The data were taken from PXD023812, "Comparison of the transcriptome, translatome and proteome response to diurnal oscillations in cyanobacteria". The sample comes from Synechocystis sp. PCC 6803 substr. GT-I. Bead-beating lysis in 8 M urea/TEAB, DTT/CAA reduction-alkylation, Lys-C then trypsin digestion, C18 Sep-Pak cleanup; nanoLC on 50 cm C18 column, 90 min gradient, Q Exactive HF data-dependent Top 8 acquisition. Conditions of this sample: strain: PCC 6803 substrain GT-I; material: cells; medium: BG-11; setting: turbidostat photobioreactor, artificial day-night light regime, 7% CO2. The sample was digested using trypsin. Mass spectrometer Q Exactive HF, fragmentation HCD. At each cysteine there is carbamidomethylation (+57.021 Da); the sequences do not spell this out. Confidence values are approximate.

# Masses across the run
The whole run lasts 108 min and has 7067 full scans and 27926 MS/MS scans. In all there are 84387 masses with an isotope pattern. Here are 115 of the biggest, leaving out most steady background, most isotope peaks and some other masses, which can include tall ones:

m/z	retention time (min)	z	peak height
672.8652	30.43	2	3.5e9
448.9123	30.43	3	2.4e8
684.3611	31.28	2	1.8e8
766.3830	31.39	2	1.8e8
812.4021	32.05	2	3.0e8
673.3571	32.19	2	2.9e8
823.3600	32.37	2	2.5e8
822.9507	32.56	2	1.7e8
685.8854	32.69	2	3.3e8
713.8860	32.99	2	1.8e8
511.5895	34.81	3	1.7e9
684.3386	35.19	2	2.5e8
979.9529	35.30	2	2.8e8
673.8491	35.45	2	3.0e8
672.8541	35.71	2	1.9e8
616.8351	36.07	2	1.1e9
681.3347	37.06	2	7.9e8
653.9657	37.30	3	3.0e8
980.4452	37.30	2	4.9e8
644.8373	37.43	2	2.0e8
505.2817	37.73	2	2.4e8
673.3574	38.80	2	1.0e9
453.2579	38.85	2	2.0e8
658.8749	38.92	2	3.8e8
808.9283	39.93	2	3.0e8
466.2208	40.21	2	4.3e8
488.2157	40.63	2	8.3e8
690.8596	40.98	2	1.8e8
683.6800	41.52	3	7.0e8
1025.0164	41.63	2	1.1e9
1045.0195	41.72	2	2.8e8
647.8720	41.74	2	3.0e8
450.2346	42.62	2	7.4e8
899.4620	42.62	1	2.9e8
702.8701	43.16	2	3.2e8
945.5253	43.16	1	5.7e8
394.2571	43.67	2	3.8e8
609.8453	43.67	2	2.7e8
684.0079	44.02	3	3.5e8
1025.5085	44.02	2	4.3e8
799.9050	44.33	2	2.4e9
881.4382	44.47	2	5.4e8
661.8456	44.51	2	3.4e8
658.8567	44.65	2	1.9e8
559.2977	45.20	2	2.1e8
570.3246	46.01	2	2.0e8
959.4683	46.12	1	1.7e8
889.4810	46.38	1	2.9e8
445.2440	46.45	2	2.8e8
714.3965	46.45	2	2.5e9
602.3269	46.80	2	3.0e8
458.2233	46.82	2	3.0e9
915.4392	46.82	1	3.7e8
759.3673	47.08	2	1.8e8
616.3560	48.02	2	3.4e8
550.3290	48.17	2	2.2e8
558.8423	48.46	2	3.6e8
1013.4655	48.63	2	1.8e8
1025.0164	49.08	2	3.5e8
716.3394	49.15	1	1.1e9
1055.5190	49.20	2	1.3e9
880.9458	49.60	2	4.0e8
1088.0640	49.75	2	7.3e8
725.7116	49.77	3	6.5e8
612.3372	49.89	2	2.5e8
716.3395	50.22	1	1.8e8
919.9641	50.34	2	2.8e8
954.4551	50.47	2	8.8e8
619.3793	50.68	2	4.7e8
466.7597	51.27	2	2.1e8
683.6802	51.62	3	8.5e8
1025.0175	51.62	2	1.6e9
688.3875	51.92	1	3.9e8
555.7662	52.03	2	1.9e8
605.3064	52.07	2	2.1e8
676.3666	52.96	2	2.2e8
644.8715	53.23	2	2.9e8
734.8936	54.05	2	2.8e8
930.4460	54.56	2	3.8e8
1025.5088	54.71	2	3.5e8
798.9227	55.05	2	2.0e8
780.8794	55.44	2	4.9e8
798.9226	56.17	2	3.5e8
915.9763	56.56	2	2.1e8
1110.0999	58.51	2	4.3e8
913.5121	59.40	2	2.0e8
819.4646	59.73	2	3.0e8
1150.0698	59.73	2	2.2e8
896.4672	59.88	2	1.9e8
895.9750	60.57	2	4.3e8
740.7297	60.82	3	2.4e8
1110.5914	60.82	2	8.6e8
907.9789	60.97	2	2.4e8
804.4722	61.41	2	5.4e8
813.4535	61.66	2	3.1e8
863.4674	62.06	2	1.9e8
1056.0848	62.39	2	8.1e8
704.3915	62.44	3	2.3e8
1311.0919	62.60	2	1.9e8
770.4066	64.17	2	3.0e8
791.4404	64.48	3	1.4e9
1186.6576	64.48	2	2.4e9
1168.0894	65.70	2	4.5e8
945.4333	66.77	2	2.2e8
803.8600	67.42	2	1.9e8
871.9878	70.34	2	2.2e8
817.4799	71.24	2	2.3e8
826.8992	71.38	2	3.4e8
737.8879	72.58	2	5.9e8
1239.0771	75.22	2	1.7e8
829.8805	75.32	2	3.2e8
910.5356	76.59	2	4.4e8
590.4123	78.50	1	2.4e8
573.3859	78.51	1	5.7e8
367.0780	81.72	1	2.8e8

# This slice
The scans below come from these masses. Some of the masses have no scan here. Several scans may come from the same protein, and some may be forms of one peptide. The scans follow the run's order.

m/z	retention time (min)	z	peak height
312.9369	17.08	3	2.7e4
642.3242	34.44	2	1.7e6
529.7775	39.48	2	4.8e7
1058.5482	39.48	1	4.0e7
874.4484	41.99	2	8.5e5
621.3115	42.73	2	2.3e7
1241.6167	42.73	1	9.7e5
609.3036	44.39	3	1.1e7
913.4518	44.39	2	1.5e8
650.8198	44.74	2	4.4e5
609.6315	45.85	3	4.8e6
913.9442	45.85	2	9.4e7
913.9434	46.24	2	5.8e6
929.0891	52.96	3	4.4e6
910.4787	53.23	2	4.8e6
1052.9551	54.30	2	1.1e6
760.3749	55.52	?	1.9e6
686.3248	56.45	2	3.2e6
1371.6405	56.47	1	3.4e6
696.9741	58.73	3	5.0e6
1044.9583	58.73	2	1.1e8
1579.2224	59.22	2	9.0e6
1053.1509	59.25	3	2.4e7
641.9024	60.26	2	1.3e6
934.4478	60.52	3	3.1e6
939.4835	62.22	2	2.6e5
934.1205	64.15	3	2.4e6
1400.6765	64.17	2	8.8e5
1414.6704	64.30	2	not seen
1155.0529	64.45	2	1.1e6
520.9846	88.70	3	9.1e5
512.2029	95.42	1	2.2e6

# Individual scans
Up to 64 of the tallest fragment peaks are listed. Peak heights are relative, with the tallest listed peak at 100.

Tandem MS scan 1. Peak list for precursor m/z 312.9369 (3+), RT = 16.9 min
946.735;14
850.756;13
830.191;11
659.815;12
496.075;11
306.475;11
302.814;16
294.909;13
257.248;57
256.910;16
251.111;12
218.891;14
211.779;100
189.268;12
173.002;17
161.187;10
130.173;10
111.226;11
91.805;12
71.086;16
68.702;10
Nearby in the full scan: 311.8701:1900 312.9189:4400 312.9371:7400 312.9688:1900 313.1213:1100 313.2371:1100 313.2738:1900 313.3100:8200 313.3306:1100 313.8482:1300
Possible sequences: none found

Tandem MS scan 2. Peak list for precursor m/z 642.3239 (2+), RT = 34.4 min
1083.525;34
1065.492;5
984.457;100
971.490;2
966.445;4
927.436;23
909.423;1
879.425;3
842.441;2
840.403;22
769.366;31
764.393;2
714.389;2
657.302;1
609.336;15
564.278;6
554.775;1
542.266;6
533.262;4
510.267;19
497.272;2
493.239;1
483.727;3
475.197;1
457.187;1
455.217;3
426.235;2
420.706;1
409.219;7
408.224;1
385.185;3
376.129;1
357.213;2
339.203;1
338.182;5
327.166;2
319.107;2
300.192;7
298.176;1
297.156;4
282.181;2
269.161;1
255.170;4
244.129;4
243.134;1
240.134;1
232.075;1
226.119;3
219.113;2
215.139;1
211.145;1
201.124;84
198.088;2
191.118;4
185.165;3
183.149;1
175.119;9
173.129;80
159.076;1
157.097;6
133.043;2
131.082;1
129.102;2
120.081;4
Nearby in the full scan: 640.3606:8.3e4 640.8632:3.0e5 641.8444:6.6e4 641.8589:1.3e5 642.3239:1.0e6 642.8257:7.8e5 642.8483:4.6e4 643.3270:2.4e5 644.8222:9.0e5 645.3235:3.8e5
Possible sequences: {"SLVGSACVTAYR": "99%"}
Protein: Diaminopimelate decarboxylase (lysA, Q55484)
Fragment matches: 175.119 [y1] | 338.182 [y2] | 409.219 [y3] | 510.267 [y4] | 609.336 [y5] | 769.366 [y6] | 385.185 [y6^2] | 840.403 [y7] | 420.706 [y7^2] | 927.436 [y8] | 984.457 [y9] | 1083.525 [y10] | 542.266 [y10^2] | 201.124 [b2] | 300.192 [b3] | 357.213 [b4] | 493.239 [y4-NH3] | 909.423 [y8-H2O] | 455.217 [y8-H2O^2] | 966.445 [y9-H2O] | 483.727 [y9-H2O^2] | 533.262 [y10-H2O^2] | 282.181 [b3-H2O] | 339.203 [b4-H2O] | 426.235 [b5-H2O] | 497.272 [b6-H2O] | 657.302 [b7-H2O] | 173.129 [a2] | 129.102 [int VG-CO] | 131.082 [int SA-CO] | 157.097 [int VG] | 159.076 [int SA] | 226.119 [int VGS-H2O] | 232.075 [int AC] | 244.129 [int VGS] | 319.107 [int SAC] | 376.129 [int GSAC] | 133.043 [imm. C(cam)]

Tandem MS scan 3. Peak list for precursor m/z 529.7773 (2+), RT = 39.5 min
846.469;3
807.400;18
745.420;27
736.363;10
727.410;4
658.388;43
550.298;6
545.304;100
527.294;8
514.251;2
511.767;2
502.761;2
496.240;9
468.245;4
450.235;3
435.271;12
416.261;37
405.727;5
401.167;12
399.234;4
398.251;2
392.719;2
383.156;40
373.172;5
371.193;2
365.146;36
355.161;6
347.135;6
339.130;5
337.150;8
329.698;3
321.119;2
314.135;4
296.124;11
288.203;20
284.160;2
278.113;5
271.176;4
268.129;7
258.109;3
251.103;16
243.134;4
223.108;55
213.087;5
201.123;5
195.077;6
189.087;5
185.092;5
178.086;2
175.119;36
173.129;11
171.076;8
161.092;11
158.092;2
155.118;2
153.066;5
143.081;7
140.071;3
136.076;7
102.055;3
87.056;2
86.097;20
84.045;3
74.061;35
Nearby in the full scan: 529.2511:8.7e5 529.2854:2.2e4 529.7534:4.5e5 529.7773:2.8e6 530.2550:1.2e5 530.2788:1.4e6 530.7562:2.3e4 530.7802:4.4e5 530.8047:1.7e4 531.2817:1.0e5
Possible sequences: {"(-17.03)-QTTSLEQIR": "99%"}
Protein: Photosystem II extrinsic protein O (psbO, P10549)
Fragment matches: 175.119 [y1] | 288.203 [y2] | 416.261 [y3] | 545.304 [y4] | 658.388 [y5] | 329.698 [y5^2] | 745.420 [y6] | 846.469 [y7] | 213.087 [b2] | 314.135 [b3] | 401.167 [b4] | 514.251 [b5] | 158.092 [y1-NH3] | 271.176 [y2-NH3] | 398.251 [y3-H2O] | 399.234 [y3-NH3] | 527.294 [y4-H2O] | 727.410 [y6-H2O] | 195.077 [b2-H2O] | 296.124 [b3-H2O] | 383.156 [b4-H2O] | 496.240 [b5-H2O] | 84.045 [a1] | 185.092 [a2] | 373.172 [a4] | 161.092 [int TS-CO] | 171.076 [int TS-H2O] | 173.129 [int SL-CO] | 189.087 [int TS] | 201.123 [int SL] | 243.134 [int LE] | 258.109 [int EQ] | 371.193 [int LEQ] | 74.061 [imm. T] | 86.097 [imm. L/I] | 102.055 [imm. E]

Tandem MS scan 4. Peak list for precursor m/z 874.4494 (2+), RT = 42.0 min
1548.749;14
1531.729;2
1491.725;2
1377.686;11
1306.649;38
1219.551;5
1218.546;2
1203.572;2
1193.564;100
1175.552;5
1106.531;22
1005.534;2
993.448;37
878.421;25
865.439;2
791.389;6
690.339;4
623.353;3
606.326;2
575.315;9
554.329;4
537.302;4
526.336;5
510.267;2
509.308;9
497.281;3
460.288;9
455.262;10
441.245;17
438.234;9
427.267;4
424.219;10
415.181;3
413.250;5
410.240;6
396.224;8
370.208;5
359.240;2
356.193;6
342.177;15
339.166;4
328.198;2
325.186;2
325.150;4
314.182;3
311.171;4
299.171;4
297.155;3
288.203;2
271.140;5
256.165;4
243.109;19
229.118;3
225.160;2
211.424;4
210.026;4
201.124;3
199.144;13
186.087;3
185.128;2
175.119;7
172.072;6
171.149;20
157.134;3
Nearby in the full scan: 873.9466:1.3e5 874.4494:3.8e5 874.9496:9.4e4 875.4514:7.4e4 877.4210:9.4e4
Possible sequences: {"VVGNAISLDSTDDTALR via the M+1 peak": "99%"}
Protein: Sll0493 protein (sll0493, Q55496)
Fragment matches: 175.119 [y1] | 288.203 [y2] | 359.240 [y3] | 460.288 [y4] | 575.315 [y5] | 690.339 [y6] | 791.389 [y7] | 878.421 [y8] | 993.448 [y9] | 1106.531 [y10] | 1193.564 [y11] | 1306.649 [y12] | 1377.686 [y13] | 1491.725 [y14] | 1548.749 [y15] | 199.144 [b2] | 256.165 [b3] | 370.208 [b4] | 441.245 [b5] | 554.329 [b6] | 1175.552 [y11-H2O] | 1531.729 [y15-NH3] | 424.219 [b5-NH3] | 537.302 [b6-NH3] | 623.353 [b7-H2O] | 171.149 [a2] | 413.250 [a5] | 526.336 [a6] | 865.439 [p-NH3^2] | 157.134 [int AI-CO] | 172.072 [int GN] | 185.128 [int AI] | 186.087 [int NA] | 201.124 [int IS] | 229.118 [int LD] | 243.109 [int GNA] | 271.140 [int VGN] | 299.171 [int NAI] | 342.177 [int VGNA] | 356.193 [int GNAI]

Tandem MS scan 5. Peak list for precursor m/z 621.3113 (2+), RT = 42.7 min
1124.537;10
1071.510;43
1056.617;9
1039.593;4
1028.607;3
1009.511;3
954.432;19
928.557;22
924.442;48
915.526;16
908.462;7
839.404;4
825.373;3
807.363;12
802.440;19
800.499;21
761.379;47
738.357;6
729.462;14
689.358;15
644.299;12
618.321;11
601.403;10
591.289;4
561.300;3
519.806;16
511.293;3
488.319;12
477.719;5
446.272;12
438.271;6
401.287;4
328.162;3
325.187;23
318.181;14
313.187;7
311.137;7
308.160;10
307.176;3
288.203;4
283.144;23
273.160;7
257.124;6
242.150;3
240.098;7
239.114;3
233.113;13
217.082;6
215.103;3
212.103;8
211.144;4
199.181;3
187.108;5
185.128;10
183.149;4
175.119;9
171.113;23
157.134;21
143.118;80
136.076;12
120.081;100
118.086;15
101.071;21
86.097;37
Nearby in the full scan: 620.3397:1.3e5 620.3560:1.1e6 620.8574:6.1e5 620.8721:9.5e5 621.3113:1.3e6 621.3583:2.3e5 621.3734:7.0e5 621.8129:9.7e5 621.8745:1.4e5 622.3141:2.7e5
Possible sequences: {"GIFYGRVDTDV": "99%"}
Protein: Photosystem II extrinsic protein O (psbO, P10549)
Fragment matches: 118.086 [y1] | 233.113 [y2] | 761.379 [y7] | 924.442 [y8] | 1071.510 [y9] | 171.113 [b2] | 318.181 [b3] | 908.462 [b8] | 1009.511 [b9] | 1124.537 [b10] | 215.103 [y2-H2O] | 143.118 [a2] | 217.082 [int DT] | 283.144 [int FY-CO] | 311.137 [int FY] | 86.097 [imm. L/I] | 120.081 [imm. F] | 136.076 [imm. Y]

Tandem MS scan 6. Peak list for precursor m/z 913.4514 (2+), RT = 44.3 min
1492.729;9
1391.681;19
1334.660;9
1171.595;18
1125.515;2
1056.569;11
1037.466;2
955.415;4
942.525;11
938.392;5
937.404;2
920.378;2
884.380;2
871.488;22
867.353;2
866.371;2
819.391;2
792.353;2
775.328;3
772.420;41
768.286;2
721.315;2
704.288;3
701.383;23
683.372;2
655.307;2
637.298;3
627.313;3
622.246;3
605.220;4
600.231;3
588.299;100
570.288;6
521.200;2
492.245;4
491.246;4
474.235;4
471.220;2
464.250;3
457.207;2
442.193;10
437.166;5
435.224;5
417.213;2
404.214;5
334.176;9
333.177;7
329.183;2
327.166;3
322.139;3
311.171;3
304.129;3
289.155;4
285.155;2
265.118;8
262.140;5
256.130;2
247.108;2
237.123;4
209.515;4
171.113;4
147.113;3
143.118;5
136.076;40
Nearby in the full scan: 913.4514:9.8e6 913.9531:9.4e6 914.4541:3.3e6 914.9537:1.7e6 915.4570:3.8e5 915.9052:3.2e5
Possible sequences: {"GLYTGYDNAVALPSAADK": "99%"}
Protein: Photosystem II extrinsic protein O (psbO, P10549)
Fragment matches: 147.113 [y1] | 262.140 [y2] | 333.177 [y3] | 404.214 [y4] | 491.246 [y5] | 588.299 [y6] | 701.383 [y7] | 772.420 [y8] | 871.488 [y9] | 942.525 [y10] | 1056.569 [y11] | 1171.595 [y12] | 1334.660 [y13] | 1391.681 [y14] | 1492.729 [y15] | 171.113 [b2] | 334.176 [b3] | 435.224 [b4] | 492.245 [b5] | 655.307 [b6] | 884.380 [b8] | 955.415 [b9] | 1125.515 [b11] | 570.288 [y6-H2O] | 683.372 [y7-H2O] | 819.391 [y16-H2O^2] | 417.213 [b4-H2O] | 474.235 [b5-H2O] | 637.298 [b6-H2O] | 866.371 [b8-H2O] | 867.353 [b8-NH3] | 937.404 [b9-H2O] | 938.392 [b9-NH3] | 1037.466 [b10-NH3] | 143.118 [a2] | 464.250 [a5] | 627.313 [a6] | 237.123 [int YT-CO] | 247.108 [int YT-H2O] | 256.130 [int PSA] | 265.118 [int YT] | 285.155 [int NAV] | 304.129 [int YTG-H2O] | 322.139 [int YTG] | 327.166 [int PSAA] | 437.166 [int TGYD] | 442.193 [int PSAAD] | 136.076 [imm. Y]

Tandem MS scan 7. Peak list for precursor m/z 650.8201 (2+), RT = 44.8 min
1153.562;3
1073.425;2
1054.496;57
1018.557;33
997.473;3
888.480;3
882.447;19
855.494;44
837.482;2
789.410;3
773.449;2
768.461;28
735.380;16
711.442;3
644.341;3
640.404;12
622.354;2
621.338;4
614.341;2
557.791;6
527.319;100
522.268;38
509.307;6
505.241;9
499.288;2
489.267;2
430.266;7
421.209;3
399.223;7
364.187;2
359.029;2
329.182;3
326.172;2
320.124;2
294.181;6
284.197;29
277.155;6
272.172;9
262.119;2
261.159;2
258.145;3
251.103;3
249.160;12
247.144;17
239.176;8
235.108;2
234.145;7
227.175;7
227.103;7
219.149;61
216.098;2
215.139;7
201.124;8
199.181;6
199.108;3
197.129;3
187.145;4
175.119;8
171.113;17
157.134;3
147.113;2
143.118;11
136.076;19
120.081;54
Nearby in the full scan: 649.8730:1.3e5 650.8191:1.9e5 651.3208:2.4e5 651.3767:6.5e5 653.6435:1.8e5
Possible sequences: {"FVGDFNVPSYR": "99%"}
Protein: Photosystem II extrinsic protein O (psbO, P10549)
Fragment matches: 175.119 [y1] | 522.268 [y4] | 621.338 [y5] | 735.380 [y6] | 882.447 [y7] | 997.473 [y8] | 1054.496 [y9] | 1153.562 [y10] | 247.144 [b2] | 505.241 [y4-NH3] | 219.149 [a2] | 197.129 [int VP] | 251.103 [int SY] | 262.119 [int FN] | 320.124 [int GDF] | 120.081 [imm. F] | 136.076 [imm. Y]

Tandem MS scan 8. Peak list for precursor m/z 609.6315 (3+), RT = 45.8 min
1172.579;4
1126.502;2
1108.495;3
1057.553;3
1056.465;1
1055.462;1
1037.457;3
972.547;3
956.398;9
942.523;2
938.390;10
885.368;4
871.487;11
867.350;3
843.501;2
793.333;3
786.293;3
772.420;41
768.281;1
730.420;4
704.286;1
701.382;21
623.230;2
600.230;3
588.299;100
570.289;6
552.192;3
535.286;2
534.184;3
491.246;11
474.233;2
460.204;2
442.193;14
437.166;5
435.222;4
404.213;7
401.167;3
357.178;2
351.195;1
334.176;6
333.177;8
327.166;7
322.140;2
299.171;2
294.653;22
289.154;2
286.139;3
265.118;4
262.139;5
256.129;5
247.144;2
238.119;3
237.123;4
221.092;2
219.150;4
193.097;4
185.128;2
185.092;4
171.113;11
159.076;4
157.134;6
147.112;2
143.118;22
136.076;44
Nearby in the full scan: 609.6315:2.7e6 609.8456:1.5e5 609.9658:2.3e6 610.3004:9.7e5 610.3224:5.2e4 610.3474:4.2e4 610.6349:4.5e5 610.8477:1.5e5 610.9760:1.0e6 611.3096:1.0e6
Compared with scan 6, the neutral mass is about 0.98 Da heavier. Shared peaks include scan 6's y3, y4, y5, y6, y7, y8, y9 and y10. Shifted by that mass: scan 6's b8 to 885.368, b9 to 956.398, b11 to 1126.502, y11 to 1057.553, y12 to 1172.579.
Possible sequences: {"GLYTGYDN(+0.98)AVALPSAADK": "99%"}
Protein: Photosystem II extrinsic protein O (psbO, P10549)
Fragment matches: 147.112 [y1] | 262.139 [y2] | 333.177 [y3] | 404.213 [y4] | 491.246 [y5] | 588.299 [y6] | 294.653 [y6^2] | 701.382 [y7] | 351.195 [y7^2] | 772.420 [y8] | 871.487 [y9] | 942.523 [y10] | 1057.553 [y11] | 1172.579 [y12] | 171.113 [b2] | 334.176 [b3] | 435.222 [b4] | 885.368 [b8] | 956.398 [b9] | 1055.462 [b10] | 1126.502 [b11] | 237.123 [y5-H2O^2] | 570.289 [y6-H2O] | 286.139 [y6-NH3^2] | 474.233 [b5-H2O] | 867.350 [b8-H2O] | 938.390 [b9-H2O] | 1037.457 [b10-H2O] | 1108.495 [b11-H2O] | 143.118 [a2] | 157.134 [int AL-CO] | 159.076 [int TG] | 185.092 [int PS] | 185.128 [int AL] | 193.097 [int GY-CO] | 221.092 [int GY] | 238.119 [int PSA-H2O] | 256.129 [int PSA] | 265.118 [int YT] | 322.140 [int YTG] | 327.166 [int PSAA] | 357.178 [int N(+0.98)AVA] | 401.167 [int DN(+0.98)AV] | 437.166 [int TGYD] | 442.193 [int PSAAD] | 136.076 [imm. Y] | 1056.465 [b10 13C]

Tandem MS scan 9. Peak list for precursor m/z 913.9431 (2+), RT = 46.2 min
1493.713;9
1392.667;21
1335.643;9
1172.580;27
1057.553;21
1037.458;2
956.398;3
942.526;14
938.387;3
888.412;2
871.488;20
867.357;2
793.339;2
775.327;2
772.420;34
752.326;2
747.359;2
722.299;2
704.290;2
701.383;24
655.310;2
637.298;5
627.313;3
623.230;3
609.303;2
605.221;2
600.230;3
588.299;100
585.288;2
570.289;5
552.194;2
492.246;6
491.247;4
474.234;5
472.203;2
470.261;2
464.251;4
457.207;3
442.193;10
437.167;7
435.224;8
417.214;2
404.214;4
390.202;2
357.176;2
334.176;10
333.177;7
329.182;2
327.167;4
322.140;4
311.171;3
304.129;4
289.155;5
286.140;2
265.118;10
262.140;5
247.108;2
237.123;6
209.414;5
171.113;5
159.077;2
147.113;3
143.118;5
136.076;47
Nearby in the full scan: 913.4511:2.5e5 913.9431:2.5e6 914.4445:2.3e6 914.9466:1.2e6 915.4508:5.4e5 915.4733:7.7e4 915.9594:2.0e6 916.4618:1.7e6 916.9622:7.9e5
Same neutral mass as scan 8, at another charge and at about the same time. Shared peaks include scan 8's y5, y6, y7, y8, y9, y10, y11 and y12.
Possible sequences: {"GLYTGYDN(+0.98)AVALPSAADK": "99%"}
Protein: Photosystem II extrinsic protein O (psbO, P10549)
Fragment matches: 147.113 [y1] | 262.140 [y2] | 333.177 [y3] | 404.214 [y4] | 491.247 [y5] | 588.299 [y6] | 701.383 [y7] | 772.420 [y8] | 871.488 [y9] | 942.526 [y10] | 1057.553 [y11] | 1172.580 [y12] | 1335.643 [y13] | 1392.667 [y14] | 1493.713 [y15] | 747.359 [y15^2] | 171.113 [b2] | 334.176 [b3] | 435.224 [b4] | 492.246 [b5] | 655.310 [b6] | 956.398 [b9] | 570.289 [y6-H2O] | 417.214 [b4-H2O] | 474.234 [b5-H2O] | 637.298 [b6-H2O] | 752.326 [b7-H2O] | 867.357 [b8-H2O] | 938.387 [b9-H2O] | 1037.458 [b10-H2O] | 143.118 [a2] | 464.251 [a5] | 627.313 [a6] | 159.077 [int TG] | 237.123 [int YT-CO] | 247.108 [int YT-H2O] | 265.118 [int YT] | 286.140 [int N(+0.98)AV] | 304.129 [int YTG-H2O] | 322.140 [int YTG] | 327.167 [int PSAA] | 357.176 [int N(+0.98)AVA] | 437.167 [int TGYD] | 442.193 [int PSAAD] | 136.076 [imm. Y]

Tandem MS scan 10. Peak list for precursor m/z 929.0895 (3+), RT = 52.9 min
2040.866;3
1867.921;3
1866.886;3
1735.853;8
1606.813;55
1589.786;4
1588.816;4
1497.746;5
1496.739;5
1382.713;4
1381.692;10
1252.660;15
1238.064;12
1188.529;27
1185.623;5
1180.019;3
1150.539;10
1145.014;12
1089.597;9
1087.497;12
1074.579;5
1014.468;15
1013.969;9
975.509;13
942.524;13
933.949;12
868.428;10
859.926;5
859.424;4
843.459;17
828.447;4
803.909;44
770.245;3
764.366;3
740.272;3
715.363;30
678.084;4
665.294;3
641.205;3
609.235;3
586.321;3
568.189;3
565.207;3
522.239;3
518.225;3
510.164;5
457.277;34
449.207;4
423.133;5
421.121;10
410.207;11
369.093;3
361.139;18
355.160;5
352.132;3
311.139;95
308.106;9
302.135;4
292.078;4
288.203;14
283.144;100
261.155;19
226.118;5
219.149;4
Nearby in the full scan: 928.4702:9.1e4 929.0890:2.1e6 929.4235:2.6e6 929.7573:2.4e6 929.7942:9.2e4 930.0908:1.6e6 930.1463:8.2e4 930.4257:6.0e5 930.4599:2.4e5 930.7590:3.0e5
Possible sequences: {"YFVSDFCMEPQEYFVKEEPVNK": "99%"}
Protein: Photosystem II extrinsic protein O (psbO, P10549)
Fragment matches: 261.155 [y2] | 457.277 [y4] | 586.321 [y5] | 715.363 [y6] | 843.459 [y7] | 942.524 [y8] | 1089.597 [y9] | 1252.660 [y10] | 1381.692 [y11] | 1606.813 [y13] | 803.909 [y13^2] | 1735.853 [y14] | 868.428 [y14^2] | 1866.886 [y15] | 933.949 [y15^2] | 1013.969 [y16^2] | 1087.497 [y17^2] | 1145.014 [y18^2] | 1188.529 [y19^2] | 1238.064 [y20^2] | 311.139 [b2] | 410.207 [b3] | 1589.786 [y13-NH3] | 859.424 [y14-H2O^2] | 1180.019 [y19-NH3^2] | 283.144 [a2] | 226.118 [int PQ] | 292.078 [int CM] | 302.135 [int VSD] | 308.106 [int FC] | 355.160 [int EPQ] | 421.121 [int CME] | 423.133 [int DFC] | 510.164 [int SDFC] | 518.225 [int PQEY] | 568.189 [int FCME] | 665.294 [int PQEYF] | 764.366 [int PQEYFV] | 859.926 [y14-H2O^2 13C] | 1014.468 [y16^2 13C]

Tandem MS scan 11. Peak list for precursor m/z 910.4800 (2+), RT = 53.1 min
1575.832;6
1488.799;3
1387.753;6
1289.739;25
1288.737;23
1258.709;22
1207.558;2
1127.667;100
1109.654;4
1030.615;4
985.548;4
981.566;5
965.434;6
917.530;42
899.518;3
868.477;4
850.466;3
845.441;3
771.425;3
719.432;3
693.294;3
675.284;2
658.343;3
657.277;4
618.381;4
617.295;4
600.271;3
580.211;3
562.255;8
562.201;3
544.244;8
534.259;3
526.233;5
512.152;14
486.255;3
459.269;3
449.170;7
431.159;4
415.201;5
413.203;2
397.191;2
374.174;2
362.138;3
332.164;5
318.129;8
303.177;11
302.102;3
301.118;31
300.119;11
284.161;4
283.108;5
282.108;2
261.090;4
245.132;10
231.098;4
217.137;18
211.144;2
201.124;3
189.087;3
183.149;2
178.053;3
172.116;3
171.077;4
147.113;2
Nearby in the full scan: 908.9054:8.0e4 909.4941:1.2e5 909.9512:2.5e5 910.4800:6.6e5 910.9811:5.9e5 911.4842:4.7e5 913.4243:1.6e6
Possible sequences: {"MLSTEMPLPTTGSTLLK": "99%"}
Protein: Diaminopimelate decarboxylase (lysA, Q55484)
Fragment matches: 147.113 [y1] | 618.381 [y6] | 719.432 [y7] | 917.530 [y9] | 459.269 [y9^2] | 1030.615 [y10] | 1127.667 [y11] | 1258.709 [y12] | 1387.753 [y13] | 1488.799 [y14] | 1575.832 [y15] | 245.132 [b2] | 332.164 [b3] | 562.255 [b5] | 693.294 [b6] | 899.518 [y9-H2O] | 1109.654 [y11-H2O] | 415.201 [b4-H2O] | 544.244 [b5-H2O] | 675.284 [b6-H2O] | 217.137 [a2] | 534.259 [a5] | 171.077 [int ST-H2O] | 183.149 [int PL-CO] | 189.087 [int ST] | 201.124 [int LS] | 211.144 [int PL] | 231.098 [int TE] | 261.090 [int EM] | 300.119 [int STE-H2O] | 318.129 [int STE] | 362.138 [int TEM] | 449.170 [int STEM]

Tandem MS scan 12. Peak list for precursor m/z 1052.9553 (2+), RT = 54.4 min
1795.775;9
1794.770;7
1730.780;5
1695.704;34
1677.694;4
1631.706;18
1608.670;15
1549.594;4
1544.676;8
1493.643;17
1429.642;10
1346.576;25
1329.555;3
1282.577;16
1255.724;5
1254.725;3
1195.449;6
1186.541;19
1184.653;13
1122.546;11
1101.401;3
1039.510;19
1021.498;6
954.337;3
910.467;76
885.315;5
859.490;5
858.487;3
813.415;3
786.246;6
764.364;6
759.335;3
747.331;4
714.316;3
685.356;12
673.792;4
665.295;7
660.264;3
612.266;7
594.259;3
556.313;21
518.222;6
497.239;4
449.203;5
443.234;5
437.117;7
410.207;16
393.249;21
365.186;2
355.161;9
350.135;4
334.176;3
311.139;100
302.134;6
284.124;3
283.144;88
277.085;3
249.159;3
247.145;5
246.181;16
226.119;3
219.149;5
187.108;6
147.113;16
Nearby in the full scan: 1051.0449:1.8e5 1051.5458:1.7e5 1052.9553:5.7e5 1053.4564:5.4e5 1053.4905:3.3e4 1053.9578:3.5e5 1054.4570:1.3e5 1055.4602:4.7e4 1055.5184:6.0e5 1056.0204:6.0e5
Relative to scan 10, the neutral mass is about 680.35 Da lighter. Recurring here: that scan's b2 and b3. Shifted by that mass, divided by the ion's charge: scan 10's y15 to 1186.541 (y9 here), y16^2 to 673.792 (y10^2 here), y17^2 to 747.331 (y11^2 here).
Possible sequences: {"YFVSDFCM(+15.99)EPQEYFVK": "99%"}
Protein: Photosystem II extrinsic protein O (psbO, P10549)
Fragment matches: 147.113 [y1] | 246.181 [y2] | 393.249 [y3] | 556.313 [y4] | 685.356 [y5] | 813.415 [y6] | 910.467 [y7] | 1039.510 [y8] | 1186.541 [y9] | 1346.576 [y10] | 673.792 [y10^2] | 1493.643 [y11] | 747.331 [y11^2] | 1608.670 [y12] | 1695.704 [y13] | 1794.770 [y14] | 311.139 [b2] | 410.207 [b3] | 497.239 [b4] | 612.266 [b5] | 759.335 [b6] | 1195.449 [b9] | 1549.594 [b12] | 1021.498 [y8-H2O] | 1122.546 [y9-CH4SO] | 1282.577 [y10-CH4SO] | 1329.555 [y10-NH3] | 1429.642 [y11-CH4SO] | 1544.676 [y12-CH4SO] | 1631.706 [y13-CH4SO] | 1677.694 [y13-H2O] | 1730.780 [y14-CH4SO] | 594.259 [b5-H2O] | 283.144 [a2] | 187.108 [int VS] | 219.149 [int FV-CO] | 226.119 [int PQ] | 247.145 [int FV] | 277.085 [int M(+15.99)E] | 284.124 [int VSD-H2O] | 302.134 [int VSD] | 334.176 [int FVS] | 350.135 [int SDF] | 355.161 [int EPQ] | 437.117 [int CM(+15.99)E] | 449.203 [int FVSD] | 518.222 [int PQEY] | 665.295 [int PQEYF] | 764.364 [int PQEYFV] | 1795.775 [y14 13C]

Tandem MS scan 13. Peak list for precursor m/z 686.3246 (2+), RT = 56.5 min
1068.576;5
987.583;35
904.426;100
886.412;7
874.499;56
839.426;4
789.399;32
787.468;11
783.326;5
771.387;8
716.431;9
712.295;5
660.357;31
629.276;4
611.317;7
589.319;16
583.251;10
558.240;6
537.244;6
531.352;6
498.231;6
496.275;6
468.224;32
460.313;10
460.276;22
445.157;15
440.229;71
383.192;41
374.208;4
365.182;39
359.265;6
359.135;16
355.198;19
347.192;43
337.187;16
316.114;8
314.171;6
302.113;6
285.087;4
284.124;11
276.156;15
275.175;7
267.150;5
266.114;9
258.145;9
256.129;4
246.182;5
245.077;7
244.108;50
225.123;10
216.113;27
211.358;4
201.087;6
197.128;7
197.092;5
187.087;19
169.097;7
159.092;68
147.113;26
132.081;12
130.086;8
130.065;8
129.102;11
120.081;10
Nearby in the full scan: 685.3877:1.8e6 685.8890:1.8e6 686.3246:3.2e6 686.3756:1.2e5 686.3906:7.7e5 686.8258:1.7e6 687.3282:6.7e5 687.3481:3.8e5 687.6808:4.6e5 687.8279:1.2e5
Possible sequences: {"(-17.03)-QLGWDEAEIAEK": "99%"}
Protein: Diaminopimelate decarboxylase (lysA, Q55484)
Fragment matches: 147.113 [y1] | 276.156 [y2] | 347.192 [y3] | 460.276 [y4] | 589.319 [y5] | 660.357 [y6] | 789.399 [y7] | 904.426 [y8] | 225.123 [b2] | 468.224 [b4] | 583.251 [b5] | 712.295 [b6] | 783.326 [b7] | 129.102 [y1-H2O] | 130.086 [y1-NH3] | 258.145 [y2-H2O] | 771.387 [y7-H2O] | 886.412 [y8-H2O] | 537.244 [y9-NH3^2] | 197.128 [a2] | 440.229 [a4] | 201.087 [int EA] | 216.113 [int GW-CO] | 244.108 [int GW] | 245.077 [int DE] | 302.113 [int WD] | 314.171 [int AEI] | 316.114 [int DEA] | 359.135 [int GWD] | 445.157 [int DEAE] | 159.092 [imm. W]

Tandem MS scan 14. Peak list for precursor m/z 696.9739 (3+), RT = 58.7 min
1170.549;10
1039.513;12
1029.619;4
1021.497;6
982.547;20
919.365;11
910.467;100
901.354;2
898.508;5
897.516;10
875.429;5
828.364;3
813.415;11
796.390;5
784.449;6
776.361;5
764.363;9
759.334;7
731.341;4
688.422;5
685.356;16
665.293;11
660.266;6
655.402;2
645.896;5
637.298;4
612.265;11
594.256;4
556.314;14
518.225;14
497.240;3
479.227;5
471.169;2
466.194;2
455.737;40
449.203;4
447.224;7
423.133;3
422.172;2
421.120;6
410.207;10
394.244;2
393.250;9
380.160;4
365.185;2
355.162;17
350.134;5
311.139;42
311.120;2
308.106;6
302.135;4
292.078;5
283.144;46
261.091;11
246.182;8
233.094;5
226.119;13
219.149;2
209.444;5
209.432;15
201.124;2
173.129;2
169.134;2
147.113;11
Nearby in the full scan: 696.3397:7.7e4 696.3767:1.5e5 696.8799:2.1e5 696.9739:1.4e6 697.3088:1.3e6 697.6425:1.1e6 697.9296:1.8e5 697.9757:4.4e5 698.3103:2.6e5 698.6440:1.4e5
Against scan 12, this peptide measures about 16.00 Da lighter. Shared peaks include that scan's y1, y2, y3, y4, y5, y6, y7 and y8. Moved by the same mass: that scan's y9 to 1170.549.
Possible sequences: {"YFVSDFCMEPQEYFVK": "99%"}
Protein: Photosystem II extrinsic protein O (psbO, P10549)
Fragment matches: 147.113 [y1] | 246.182 [y2] | 393.250 [y3] | 556.314 [y4] | 685.356 [y5] | 813.415 [y6] | 910.467 [y7] | 455.737 [y7^2] | 1039.513 [y8] | 1170.549 [y9] | 311.139 [b2] | 410.207 [b3] | 497.240 [b4] | 612.265 [b5] | 759.334 [b6] | 919.365 [b7] | 796.390 [y6-NH3] | 447.224 [y7-NH3^2] | 1021.497 [y8-H2O] | 479.227 [b4-H2O] | 594.256 [b5-H2O] | 901.354 [b7-H2O] | 283.144 [a2] | 731.341 [a6] | 226.119 [int PQ] | 233.094 [int ME-CO] | 261.091 [int ME] | 292.078 [int CM] | 302.135 [int VSD] | 308.106 [int FC] | 350.134 [int SDF] | 355.162 [int EPQ] | 421.120 [int CME] | 423.133 [int DFC] | 449.203 [int FVSD] | 518.225 [int PQEY] | 665.293 [int PQEYF] | 764.363 [int PQEYFV]

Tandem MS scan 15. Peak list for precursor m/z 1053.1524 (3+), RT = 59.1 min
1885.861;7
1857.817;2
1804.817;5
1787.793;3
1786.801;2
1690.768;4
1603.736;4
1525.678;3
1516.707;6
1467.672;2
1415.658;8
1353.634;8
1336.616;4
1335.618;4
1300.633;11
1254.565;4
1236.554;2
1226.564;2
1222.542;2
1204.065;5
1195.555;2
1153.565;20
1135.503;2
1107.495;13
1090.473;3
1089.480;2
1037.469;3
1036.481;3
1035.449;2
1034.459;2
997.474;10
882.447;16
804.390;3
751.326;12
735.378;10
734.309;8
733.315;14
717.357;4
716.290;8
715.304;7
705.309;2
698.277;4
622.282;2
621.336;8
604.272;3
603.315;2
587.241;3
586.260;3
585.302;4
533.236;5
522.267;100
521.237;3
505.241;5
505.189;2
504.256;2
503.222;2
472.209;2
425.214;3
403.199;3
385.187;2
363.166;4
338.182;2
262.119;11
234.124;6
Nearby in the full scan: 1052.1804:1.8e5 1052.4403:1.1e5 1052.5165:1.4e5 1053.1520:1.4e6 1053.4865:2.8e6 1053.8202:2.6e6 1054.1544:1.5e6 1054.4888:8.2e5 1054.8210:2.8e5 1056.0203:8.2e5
Relative to scan 7, this peptide measures about 1856.81 Da heavier. Shared peaks include scan 7's y4, y5, y6, y7, y8 and y10.
Possible sequences: {"NFTGTTEPGFTSINSSTDFVGDFNVPSYR": "99%"}
Protein: Photosystem II extrinsic protein O (psbO, P10549)
Fragment matches: 338.182 [y2] | 425.214 [y3] | 522.267 [y4] | 621.336 [y5] | 735.378 [y6] | 882.447 [y7] | 997.474 [y8] | 1153.565 [y10] | 1300.633 [y11] | 1415.658 [y12] | 1516.707 [y13] | 1603.736 [y14] | 1690.768 [y15] | 1804.817 [y16] | 1204.065 [y22^2] | 262.119 [b2] | 363.166 [b3] | 521.237 [b5] | 622.282 [b6] | 751.326 [b7] | 1353.634 [b13] | 1467.672 [b14] | 1857.817 [b18] | 504.256 [y4-H2O] | 505.241 [y4-NH3] | 1036.481 [y9-H2O] | 1037.469 [y9-NH3] | 1786.801 [y16-H2O] | 1787.793 [y16-NH3] | 1195.555 [y22-NH3^2] | 503.222 [b5-H2O] | 604.272 [b6-H2O] | 733.315 [b7-H2O] | 1034.459 [b10-H2O] | 1035.449 [b10-NH3] | 1135.503 [b11-H2O] | 1222.542 [b12-H2O] | 1335.618 [b13-H2O] | 1336.616 [b13-NH3] | 234.124 [a2] | 403.199 [int PGFT] | 603.315 [int PGFTSI]

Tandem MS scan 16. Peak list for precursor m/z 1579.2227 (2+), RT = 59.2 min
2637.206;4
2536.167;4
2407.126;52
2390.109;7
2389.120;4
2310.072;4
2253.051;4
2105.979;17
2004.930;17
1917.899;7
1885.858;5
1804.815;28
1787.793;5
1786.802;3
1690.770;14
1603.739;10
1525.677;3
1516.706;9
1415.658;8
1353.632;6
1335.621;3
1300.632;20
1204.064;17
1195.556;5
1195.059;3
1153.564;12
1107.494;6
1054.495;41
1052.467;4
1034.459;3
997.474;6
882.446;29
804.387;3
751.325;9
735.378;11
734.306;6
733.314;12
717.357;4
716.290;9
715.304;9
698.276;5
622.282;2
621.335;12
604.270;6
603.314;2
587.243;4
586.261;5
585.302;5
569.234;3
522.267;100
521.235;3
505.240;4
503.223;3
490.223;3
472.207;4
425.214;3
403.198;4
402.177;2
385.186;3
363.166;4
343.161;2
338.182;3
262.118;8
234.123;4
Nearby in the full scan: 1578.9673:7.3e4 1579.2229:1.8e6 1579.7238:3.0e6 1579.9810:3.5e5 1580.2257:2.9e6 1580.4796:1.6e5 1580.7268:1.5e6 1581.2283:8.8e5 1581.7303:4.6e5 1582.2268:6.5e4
The same neutral mass as scan 15, at another charge and at about the same time. Recurring here: that scan's y10, y11, y12, y13, y14, y15, y16 and y22^2.
Possible sequences: {"NFTGTTEPGFTSINSSTDFVGDFNVPSYR": "99%"}
Protein: Photosystem II extrinsic protein O (psbO, P10549)
Fragment matches: 338.182 [y2] | 425.214 [y3] | 522.267 [y4] | 621.335 [y5] | 735.378 [y6] | 882.446 [y7] | 997.474 [y8] | 1054.495 [y9] | 1153.564 [y10] | 1300.632 [y11] | 1415.658 [y12] | 1516.706 [y13] | 1603.739 [y14] | 1690.770 [y15] | 1804.815 [y16] | 1917.899 [y17] | 2004.930 [y18] | 2105.979 [y19] | 2253.051 [y20] | 2310.072 [y21] | 2407.126 [y22] | 1204.064 [y22^2] | 2536.167 [y23] | 2637.206 [y24] | 262.118 [b2] | 363.166 [b3] | 521.235 [b5] | 622.282 [b6] | 751.325 [b7] | 1052.467 [b10] | 1353.632 [b13] | 505.240 [y4-NH3] | 1786.802 [y16-H2O] | 1787.793 [y16-NH3] | 2389.120 [y22-H2O] | 2390.109 [y22-NH3] | 1195.059 [y22-H2O^2] | 1195.556 [y22-NH3^2] | 402.177 [b4-H2O] | 503.223 [b5-H2O] | 604.270 [b6-H2O] | 733.314 [b7-H2O] | 734.306 [b7-NH3] | 1034.459 [b10-H2O] | 1335.621 [b13-H2O] | 234.123 [a2] | 403.198 [int PGFT] | 603.314 [int PGFTSI]

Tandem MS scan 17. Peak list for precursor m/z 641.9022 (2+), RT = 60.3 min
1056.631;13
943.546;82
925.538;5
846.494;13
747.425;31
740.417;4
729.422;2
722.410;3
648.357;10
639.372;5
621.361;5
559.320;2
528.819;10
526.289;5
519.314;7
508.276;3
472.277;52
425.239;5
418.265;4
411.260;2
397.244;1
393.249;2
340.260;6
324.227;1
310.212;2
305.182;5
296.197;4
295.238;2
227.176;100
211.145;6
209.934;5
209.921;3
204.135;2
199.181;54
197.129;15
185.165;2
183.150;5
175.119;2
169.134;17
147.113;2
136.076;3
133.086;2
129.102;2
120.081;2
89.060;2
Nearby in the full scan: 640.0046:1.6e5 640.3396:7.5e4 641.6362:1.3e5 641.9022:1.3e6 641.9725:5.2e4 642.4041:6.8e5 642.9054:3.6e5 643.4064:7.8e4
Possible sequences: {"LLLPVVETLTGK": "99%"}
Protein: Precorrin methylase (cbiH, P72862)
Fragment matches: 147.113 [y1] | 204.135 [y2] | 305.182 [y3] | 418.265 [y4] | 519.314 [y5] | 648.357 [y6] | 747.425 [y7] | 846.494 [y8] | 943.546 [y9] | 472.277 [y9^2] | 1056.631 [y10] | 528.819 [y10^2] | 227.176 [b2] | 340.260 [b3] | 129.102 [y1-H2O] | 925.538 [y9-H2O] | 199.181 [a2] | 169.134 [int PV-CO] | 183.150 [int LP-CO] | 197.129 [int PV] | 211.145 [int LP] | 296.197 [int PVV] | 310.212 [int LPV] | 324.227 [int LLP] | 425.239 [int PVVE] | 526.289 [int PVVET] | 639.372 [int PVVETL]

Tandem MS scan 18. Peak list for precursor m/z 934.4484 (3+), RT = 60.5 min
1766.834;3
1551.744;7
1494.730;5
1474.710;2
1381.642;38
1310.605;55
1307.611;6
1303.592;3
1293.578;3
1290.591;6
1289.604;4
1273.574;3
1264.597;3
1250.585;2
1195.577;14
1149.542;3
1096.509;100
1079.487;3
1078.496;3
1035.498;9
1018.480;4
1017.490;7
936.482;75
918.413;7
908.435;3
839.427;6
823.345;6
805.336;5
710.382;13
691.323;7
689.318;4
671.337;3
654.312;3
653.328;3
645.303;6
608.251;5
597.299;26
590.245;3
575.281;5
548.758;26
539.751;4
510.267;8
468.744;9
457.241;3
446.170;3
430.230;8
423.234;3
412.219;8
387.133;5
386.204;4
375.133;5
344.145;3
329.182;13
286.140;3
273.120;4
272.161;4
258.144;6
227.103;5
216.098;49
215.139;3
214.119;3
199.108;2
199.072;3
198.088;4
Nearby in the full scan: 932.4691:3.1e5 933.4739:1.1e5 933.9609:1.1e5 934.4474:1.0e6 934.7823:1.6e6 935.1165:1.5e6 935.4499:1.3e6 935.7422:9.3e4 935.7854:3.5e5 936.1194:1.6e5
Possible sequences: {"SQLTYDDIVNTGLAN(+0.98)VCPEISSFTR": "99%"}
Protein: Photosystem II extrinsic protein O (psbO, P10549)
Fragment matches: 423.234 [y3] | 510.267 [y4] | 597.299 [y5] | 710.382 [y6] | 839.427 [y7] | 936.482 [y8] | 468.744 [y8^2] | 1096.509 [y9] | 548.758 [y9^2] | 1195.577 [y10] | 1310.605 [y11] | 1381.642 [y12] | 691.323 [y12^2] | 1494.730 [y13] | 1551.744 [y14] | 1766.834 [y16] | 216.098 [b2] | 329.182 [b3] | 430.230 [b4] | 823.345 [b7] | 1035.498 [b9] | 1149.542 [b10] | 1250.585 [b11] | 1307.611 [b12] | 1078.496 [y9-H2O] | 1079.487 [y9-NH3] | 539.751 [y9-H2O^2] | 1293.578 [y11-NH3] | 198.088 [b2-H2O] | 199.072 [b2-NH3] | 412.219 [b4-H2O] | 575.281 [b5-H2O] | 805.336 [b7-H2O] | 918.413 [b8-H2O] | 1017.490 [b9-H2O] | 1018.480 [b9-NH3] | 1289.604 [b12-H2O] | 1290.591 [b12-NH3] | 1474.710 [b14-NH3] | 199.108 [int PE-CO] | 214.119 [int VN] | 215.139 [int LT] | 227.103 [int PE] | 272.161 [int TGL] | 273.120 [int NTG] | 286.140 [int AN(+0.98)V] | 344.145 [int DDI] | 375.133 [int N(+0.98)VC] | 386.204 [int NTGL] | 387.133 [int CPE] | 446.170 [int AN(+0.98)VC]

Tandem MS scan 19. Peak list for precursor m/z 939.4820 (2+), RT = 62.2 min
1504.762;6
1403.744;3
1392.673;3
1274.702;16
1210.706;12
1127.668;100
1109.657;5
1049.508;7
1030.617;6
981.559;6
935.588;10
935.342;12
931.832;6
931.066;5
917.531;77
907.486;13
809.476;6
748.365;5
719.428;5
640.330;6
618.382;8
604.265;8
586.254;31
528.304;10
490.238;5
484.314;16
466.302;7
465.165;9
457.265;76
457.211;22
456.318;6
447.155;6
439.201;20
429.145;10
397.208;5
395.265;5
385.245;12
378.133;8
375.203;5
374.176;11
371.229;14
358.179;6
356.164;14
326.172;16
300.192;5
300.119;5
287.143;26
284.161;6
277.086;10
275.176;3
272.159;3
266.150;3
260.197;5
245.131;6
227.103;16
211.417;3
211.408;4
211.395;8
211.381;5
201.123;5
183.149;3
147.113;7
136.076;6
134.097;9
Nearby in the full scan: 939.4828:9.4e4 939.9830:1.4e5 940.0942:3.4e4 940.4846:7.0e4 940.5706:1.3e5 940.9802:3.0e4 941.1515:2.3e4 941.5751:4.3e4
Compared with scan 11, this peptide measures about 58.00 Da heavier. Shared peaks include that scan's y1, y6, y7, y9, y10 and y11.
Possible sequences: {"(+42.01)-MLSTEM(+15.99)PLPTTGSTLLK": "99%"}
Protein: Diaminopimelate decarboxylase (lysA, Q55484)
Fragment matches: 147.113 [y1] | 260.197 [y2] | 618.382 [y6] | 719.428 [y7] | 917.531 [y9] | 1030.617 [y10] | 1127.668 [y11] | 1274.702 [y12] | 1403.744 [y13] | 287.143 [b2] | 374.176 [b3] | 604.265 [b5] | 456.318 [y4-H2O] | 1109.657 [y11-H2O] | 1210.706 [y12-CH4SO] | 356.164 [b3-H2O] | 457.211 [b4-H2O] | 586.254 [b5-H2O] | 907.486 [p-CH4SO^2] | 201.123 [int LS] | 277.086 [int EM(+15.99)] | 358.179 [int M(+15.99)PL] | 378.133 [int TEM(+15.99)] | 465.165 [int STEM(+15.99)]

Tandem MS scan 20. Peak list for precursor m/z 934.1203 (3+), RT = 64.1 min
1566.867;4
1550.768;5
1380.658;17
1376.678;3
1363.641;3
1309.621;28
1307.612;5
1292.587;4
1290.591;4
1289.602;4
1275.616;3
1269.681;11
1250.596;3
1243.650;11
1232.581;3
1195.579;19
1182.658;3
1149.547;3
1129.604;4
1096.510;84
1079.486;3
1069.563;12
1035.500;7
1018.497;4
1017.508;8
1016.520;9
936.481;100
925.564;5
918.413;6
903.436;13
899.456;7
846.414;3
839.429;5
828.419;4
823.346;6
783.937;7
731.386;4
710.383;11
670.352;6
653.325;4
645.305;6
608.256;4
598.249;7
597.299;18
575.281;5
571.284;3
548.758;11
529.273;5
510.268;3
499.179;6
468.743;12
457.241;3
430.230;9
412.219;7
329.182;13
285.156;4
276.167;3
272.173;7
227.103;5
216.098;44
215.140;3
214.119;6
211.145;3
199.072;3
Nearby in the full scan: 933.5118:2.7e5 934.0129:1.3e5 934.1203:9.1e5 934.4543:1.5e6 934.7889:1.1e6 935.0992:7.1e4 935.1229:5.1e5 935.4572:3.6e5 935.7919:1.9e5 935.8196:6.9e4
Against scan 18, this peptide measures about 0.98 Da lighter. The peaks in common include that scan's y5, y6, y7, y8, y8^2, y9, y9^2 and y10. Shifted by that mass: scan 18's y11 to 1309.621, y12 to 1380.658, y14 to 1550.768.
Possible sequences: {"SQLTYDDIVNTGLANVCPEISSFTR": "99%"}
Protein: Photosystem II extrinsic protein O (psbO, P10549)
Fragment matches: 276.167 [y2] | 510.268 [y4] | 597.299 [y5] | 710.383 [y6] | 839.429 [y7] | 936.481 [y8] | 468.743 [y8^2] | 1096.510 [y9] | 548.758 [y9^2] | 1195.579 [y10] | 1309.621 [y11] | 1380.658 [y12] | 1550.768 [y14] | 216.098 [b2] | 329.182 [b3] | 430.230 [b4] | 823.346 [b7] | 1035.500 [b9] | 1149.547 [b10] | 1250.596 [b11] | 1307.612 [b12] | 1079.486 [y9-NH3] | 1292.587 [y11-NH3] | 1363.641 [y12-NH3] | 199.072 [b2-NH3] | 412.219 [b4-H2O] | 575.281 [b5-H2O] | 918.413 [b8-H2O] | 1232.581 [b11-H2O] | 1289.602 [b12-H2O] | 1290.591 [b12-NH3] | 214.119 [int VN] | 215.140 [int LT] | 227.103 [int PE] | 285.156 [int ANV]

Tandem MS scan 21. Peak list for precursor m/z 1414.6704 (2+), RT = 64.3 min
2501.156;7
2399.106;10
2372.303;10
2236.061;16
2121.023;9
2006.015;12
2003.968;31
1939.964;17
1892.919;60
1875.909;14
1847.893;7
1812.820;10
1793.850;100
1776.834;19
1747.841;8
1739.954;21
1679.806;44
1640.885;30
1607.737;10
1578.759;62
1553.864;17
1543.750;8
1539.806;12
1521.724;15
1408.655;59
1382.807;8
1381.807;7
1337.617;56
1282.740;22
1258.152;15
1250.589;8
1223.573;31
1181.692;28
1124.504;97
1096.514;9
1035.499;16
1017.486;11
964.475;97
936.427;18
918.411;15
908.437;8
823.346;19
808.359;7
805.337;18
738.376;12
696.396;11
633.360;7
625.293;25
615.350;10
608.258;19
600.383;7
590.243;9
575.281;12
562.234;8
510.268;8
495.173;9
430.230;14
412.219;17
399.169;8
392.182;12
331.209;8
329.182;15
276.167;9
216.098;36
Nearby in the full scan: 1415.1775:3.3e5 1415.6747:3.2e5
Relative to scan 20, the neutral mass is about 27.99 Da heavier. The peaks in common include that scan's b2, b3, b4, b7, b9, b11, y2 and y4. Shifted by that mass: that scan's y5 to 625.293, y6 to 738.376, y8 to 964.475, y9 to 1124.504, y10 to 1223.573.
Possible sequences: {"SQLTYDDIVNTGLANVCPEIS(+27.99)SFTR": "85%", "none of these": "15%"}
Protein: Photosystem II extrinsic protein O (psbO, P10549)
Fragment matches: 276.167 [y2] | 510.268 [y4] | 625.293 [y5] | 738.376 [y6] | 964.475 [y8] | 1124.504 [y9] | 1223.573 [y10] | 1337.617 [y11] | 1408.655 [y12] | 1521.724 [y13] | 1578.759 [y14] | 1679.806 [y15] | 1793.850 [y16] | 1892.919 [y17] | 2006.015 [y18] | 2121.023 [y19] | 2236.061 [y20] | 2399.106 [y21] | 216.098 [b2] | 329.182 [b3] | 430.230 [b4] | 823.346 [b7] | 936.427 [b8] | 1035.499 [b9] | 1250.589 [b11] | 1776.834 [y16-NH3] | 412.219 [b4-H2O] | 575.281 [b5-H2O] | 805.337 [b7-H2O] | 1017.486 [b9-H2O] | 908.437 [a8] | 495.173 [int TYDD]

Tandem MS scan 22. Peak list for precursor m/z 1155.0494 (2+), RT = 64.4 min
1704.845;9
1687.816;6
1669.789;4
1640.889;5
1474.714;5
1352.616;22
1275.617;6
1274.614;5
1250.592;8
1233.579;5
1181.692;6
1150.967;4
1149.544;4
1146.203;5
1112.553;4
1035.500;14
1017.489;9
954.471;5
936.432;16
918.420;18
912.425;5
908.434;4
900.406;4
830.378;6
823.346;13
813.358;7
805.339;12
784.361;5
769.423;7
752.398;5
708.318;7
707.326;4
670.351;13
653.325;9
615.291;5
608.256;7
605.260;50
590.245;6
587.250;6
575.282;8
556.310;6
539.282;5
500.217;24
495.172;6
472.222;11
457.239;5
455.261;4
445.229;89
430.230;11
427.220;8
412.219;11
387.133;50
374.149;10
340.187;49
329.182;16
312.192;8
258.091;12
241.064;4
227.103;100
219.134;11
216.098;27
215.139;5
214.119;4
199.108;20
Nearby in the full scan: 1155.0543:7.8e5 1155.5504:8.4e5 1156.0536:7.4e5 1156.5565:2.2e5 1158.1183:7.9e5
Against scan 20, the neutral mass is about 491.25 Da lighter. The peaks in common include that scan's b2, b3, b4, b7, b9, b10 and b11. Shifted by that mass: scan 20's y6 to 219.134 (y2 here), y8 to 445.229 (y4 here), y9 to 605.260 (y5 here).
Possible sequences: {"SQLTYDDIVNTGLANVCPEIS": "99%"}
Protein: Photosystem II extrinsic protein O (psbO, P10549)
Fragment matches: 219.134 [y2] | 445.229 [y4] | 605.260 [y5] | 1274.614 [y12] | 216.098 [b2] | 329.182 [b3] | 430.230 [b4] | 708.318 [b6] | 823.346 [b7] | 936.432 [b8] | 1035.500 [b9] | 1149.544 [b10] | 1250.592 [b11] | 1704.845 [b16] | 427.220 [y4-H2O] | 587.250 [y5-H2O] | 412.219 [b4-H2O] | 575.282 [b5-H2O] | 805.339 [b7-H2O] | 918.420 [b8-H2O] | 1017.489 [b9-H2O] | 1474.714 [b14-NH3] | 1687.816 [b16-NH3] | 908.434 [a8] | 199.108 [int PE-CO] | 214.119 [int VN] | 215.139 [int LT] | 227.103 [int PE] | 258.091 [int CP] | 340.187 [int PEI] | 374.149 [int NVC] | 387.133 [int CPE] | 495.172 [int TYDD] | 500.217 [int CPEI] | 1275.617 [y12 13C]

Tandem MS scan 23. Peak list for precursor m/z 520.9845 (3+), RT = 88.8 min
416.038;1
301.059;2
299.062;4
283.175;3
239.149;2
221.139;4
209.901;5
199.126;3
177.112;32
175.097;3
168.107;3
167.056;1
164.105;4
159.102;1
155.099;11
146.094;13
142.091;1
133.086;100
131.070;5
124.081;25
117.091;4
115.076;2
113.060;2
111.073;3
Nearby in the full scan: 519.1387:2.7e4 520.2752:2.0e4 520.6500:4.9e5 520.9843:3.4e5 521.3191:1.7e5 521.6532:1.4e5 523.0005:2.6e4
Possible sequences: no reliable match

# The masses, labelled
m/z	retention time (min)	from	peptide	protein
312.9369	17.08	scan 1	unassigned	-
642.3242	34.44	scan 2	SLVGSACVTAYR	lysA
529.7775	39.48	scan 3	(-17.03)-QTTSLEQIR	psbO
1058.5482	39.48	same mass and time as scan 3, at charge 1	(-17.03)-QTTSLEQIR	psbO
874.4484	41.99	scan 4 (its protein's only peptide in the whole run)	VVGNAISLDSTDDTALR via the M+1 peak	Sll0493 protein (Q55496) (rests on one peptide)
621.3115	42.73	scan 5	GIFYGRVDTDV	psbO
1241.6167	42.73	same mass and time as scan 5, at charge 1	GIFYGRVDTDV	psbO
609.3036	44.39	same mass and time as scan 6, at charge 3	GLYTGYDNAVALPSAADK	psbO
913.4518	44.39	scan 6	GLYTGYDNAVALPSAADK	psbO
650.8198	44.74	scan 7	FVGDFNVPSYR	psbO
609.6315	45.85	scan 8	GLYTGYDN(+0.98)AVALPSAADK	psbO
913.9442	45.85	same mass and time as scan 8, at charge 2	GLYTGYDN(+0.98)AVALPSAADK	psbO
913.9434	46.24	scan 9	GLYTGYDN(+0.98)AVALPSAADK	psbO
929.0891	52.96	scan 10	YFVSDFCMEPQEYFVKEEPVNK	psbO
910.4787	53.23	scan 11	MLSTEMPLPTTGSTLLK	lysA
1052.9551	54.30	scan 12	YFVSDFCM(+15.99)EPQEYFVK	psbO
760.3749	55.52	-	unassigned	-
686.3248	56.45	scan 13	(-17.03)-QLGWDEAEIAEK	lysA
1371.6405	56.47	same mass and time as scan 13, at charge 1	(-17.03)-QLGWDEAEIAEK	lysA
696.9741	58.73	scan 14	YFVSDFCMEPQEYFVK	psbO
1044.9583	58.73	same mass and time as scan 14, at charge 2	YFVSDFCMEPQEYFVK	psbO
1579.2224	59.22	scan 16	NFTGTTEPGFTSINSSTDFVGDFNVPSYR	psbO
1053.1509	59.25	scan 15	NFTGTTEPGFTSINSSTDFVGDFNVPSYR	psbO
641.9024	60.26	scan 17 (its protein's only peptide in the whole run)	LLLPVVETLTGK	cbiH (rests on one peptide)
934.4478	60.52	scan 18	SQLTYDDIVNTGLAN(+0.98)VCPEISSFTR	psbO
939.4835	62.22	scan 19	(+42.01)-MLSTEM(+15.99)PLPTTGSTLLK	lysA
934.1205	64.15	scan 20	SQLTYDDIVNTGLANVCPEISSFTR	psbO
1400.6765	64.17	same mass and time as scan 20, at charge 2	SQLTYDDIVNTGLANVCPEISSFTR	psbO
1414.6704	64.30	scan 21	SQLTYDDIVNTGLANVCPEIS(+27.99)SFTR	psbO
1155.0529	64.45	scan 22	SQLTYDDIVNTGLANVCPEIS	psbO
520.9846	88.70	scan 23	unassigned	-
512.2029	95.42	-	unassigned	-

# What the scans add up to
- Scans 2, 11, 13 and 19: 3 peptides of Diaminopimelate decarboxylase (lysA, Q55484). These scans cover residues 1-17, 128-139 and 325-336 of its 469 residues.
- Scans 3, 5, 6, 7, 8, 9, 10, 12, 14, 15, 16, 18, 20, 21 and 22: 9 peptides of Photosystem II extrinsic protein O (psbO, P10549). These scans cover residues 32-56, 67-88, 103-111, 153-181, 192-209 and 264-274 of its 274 residues.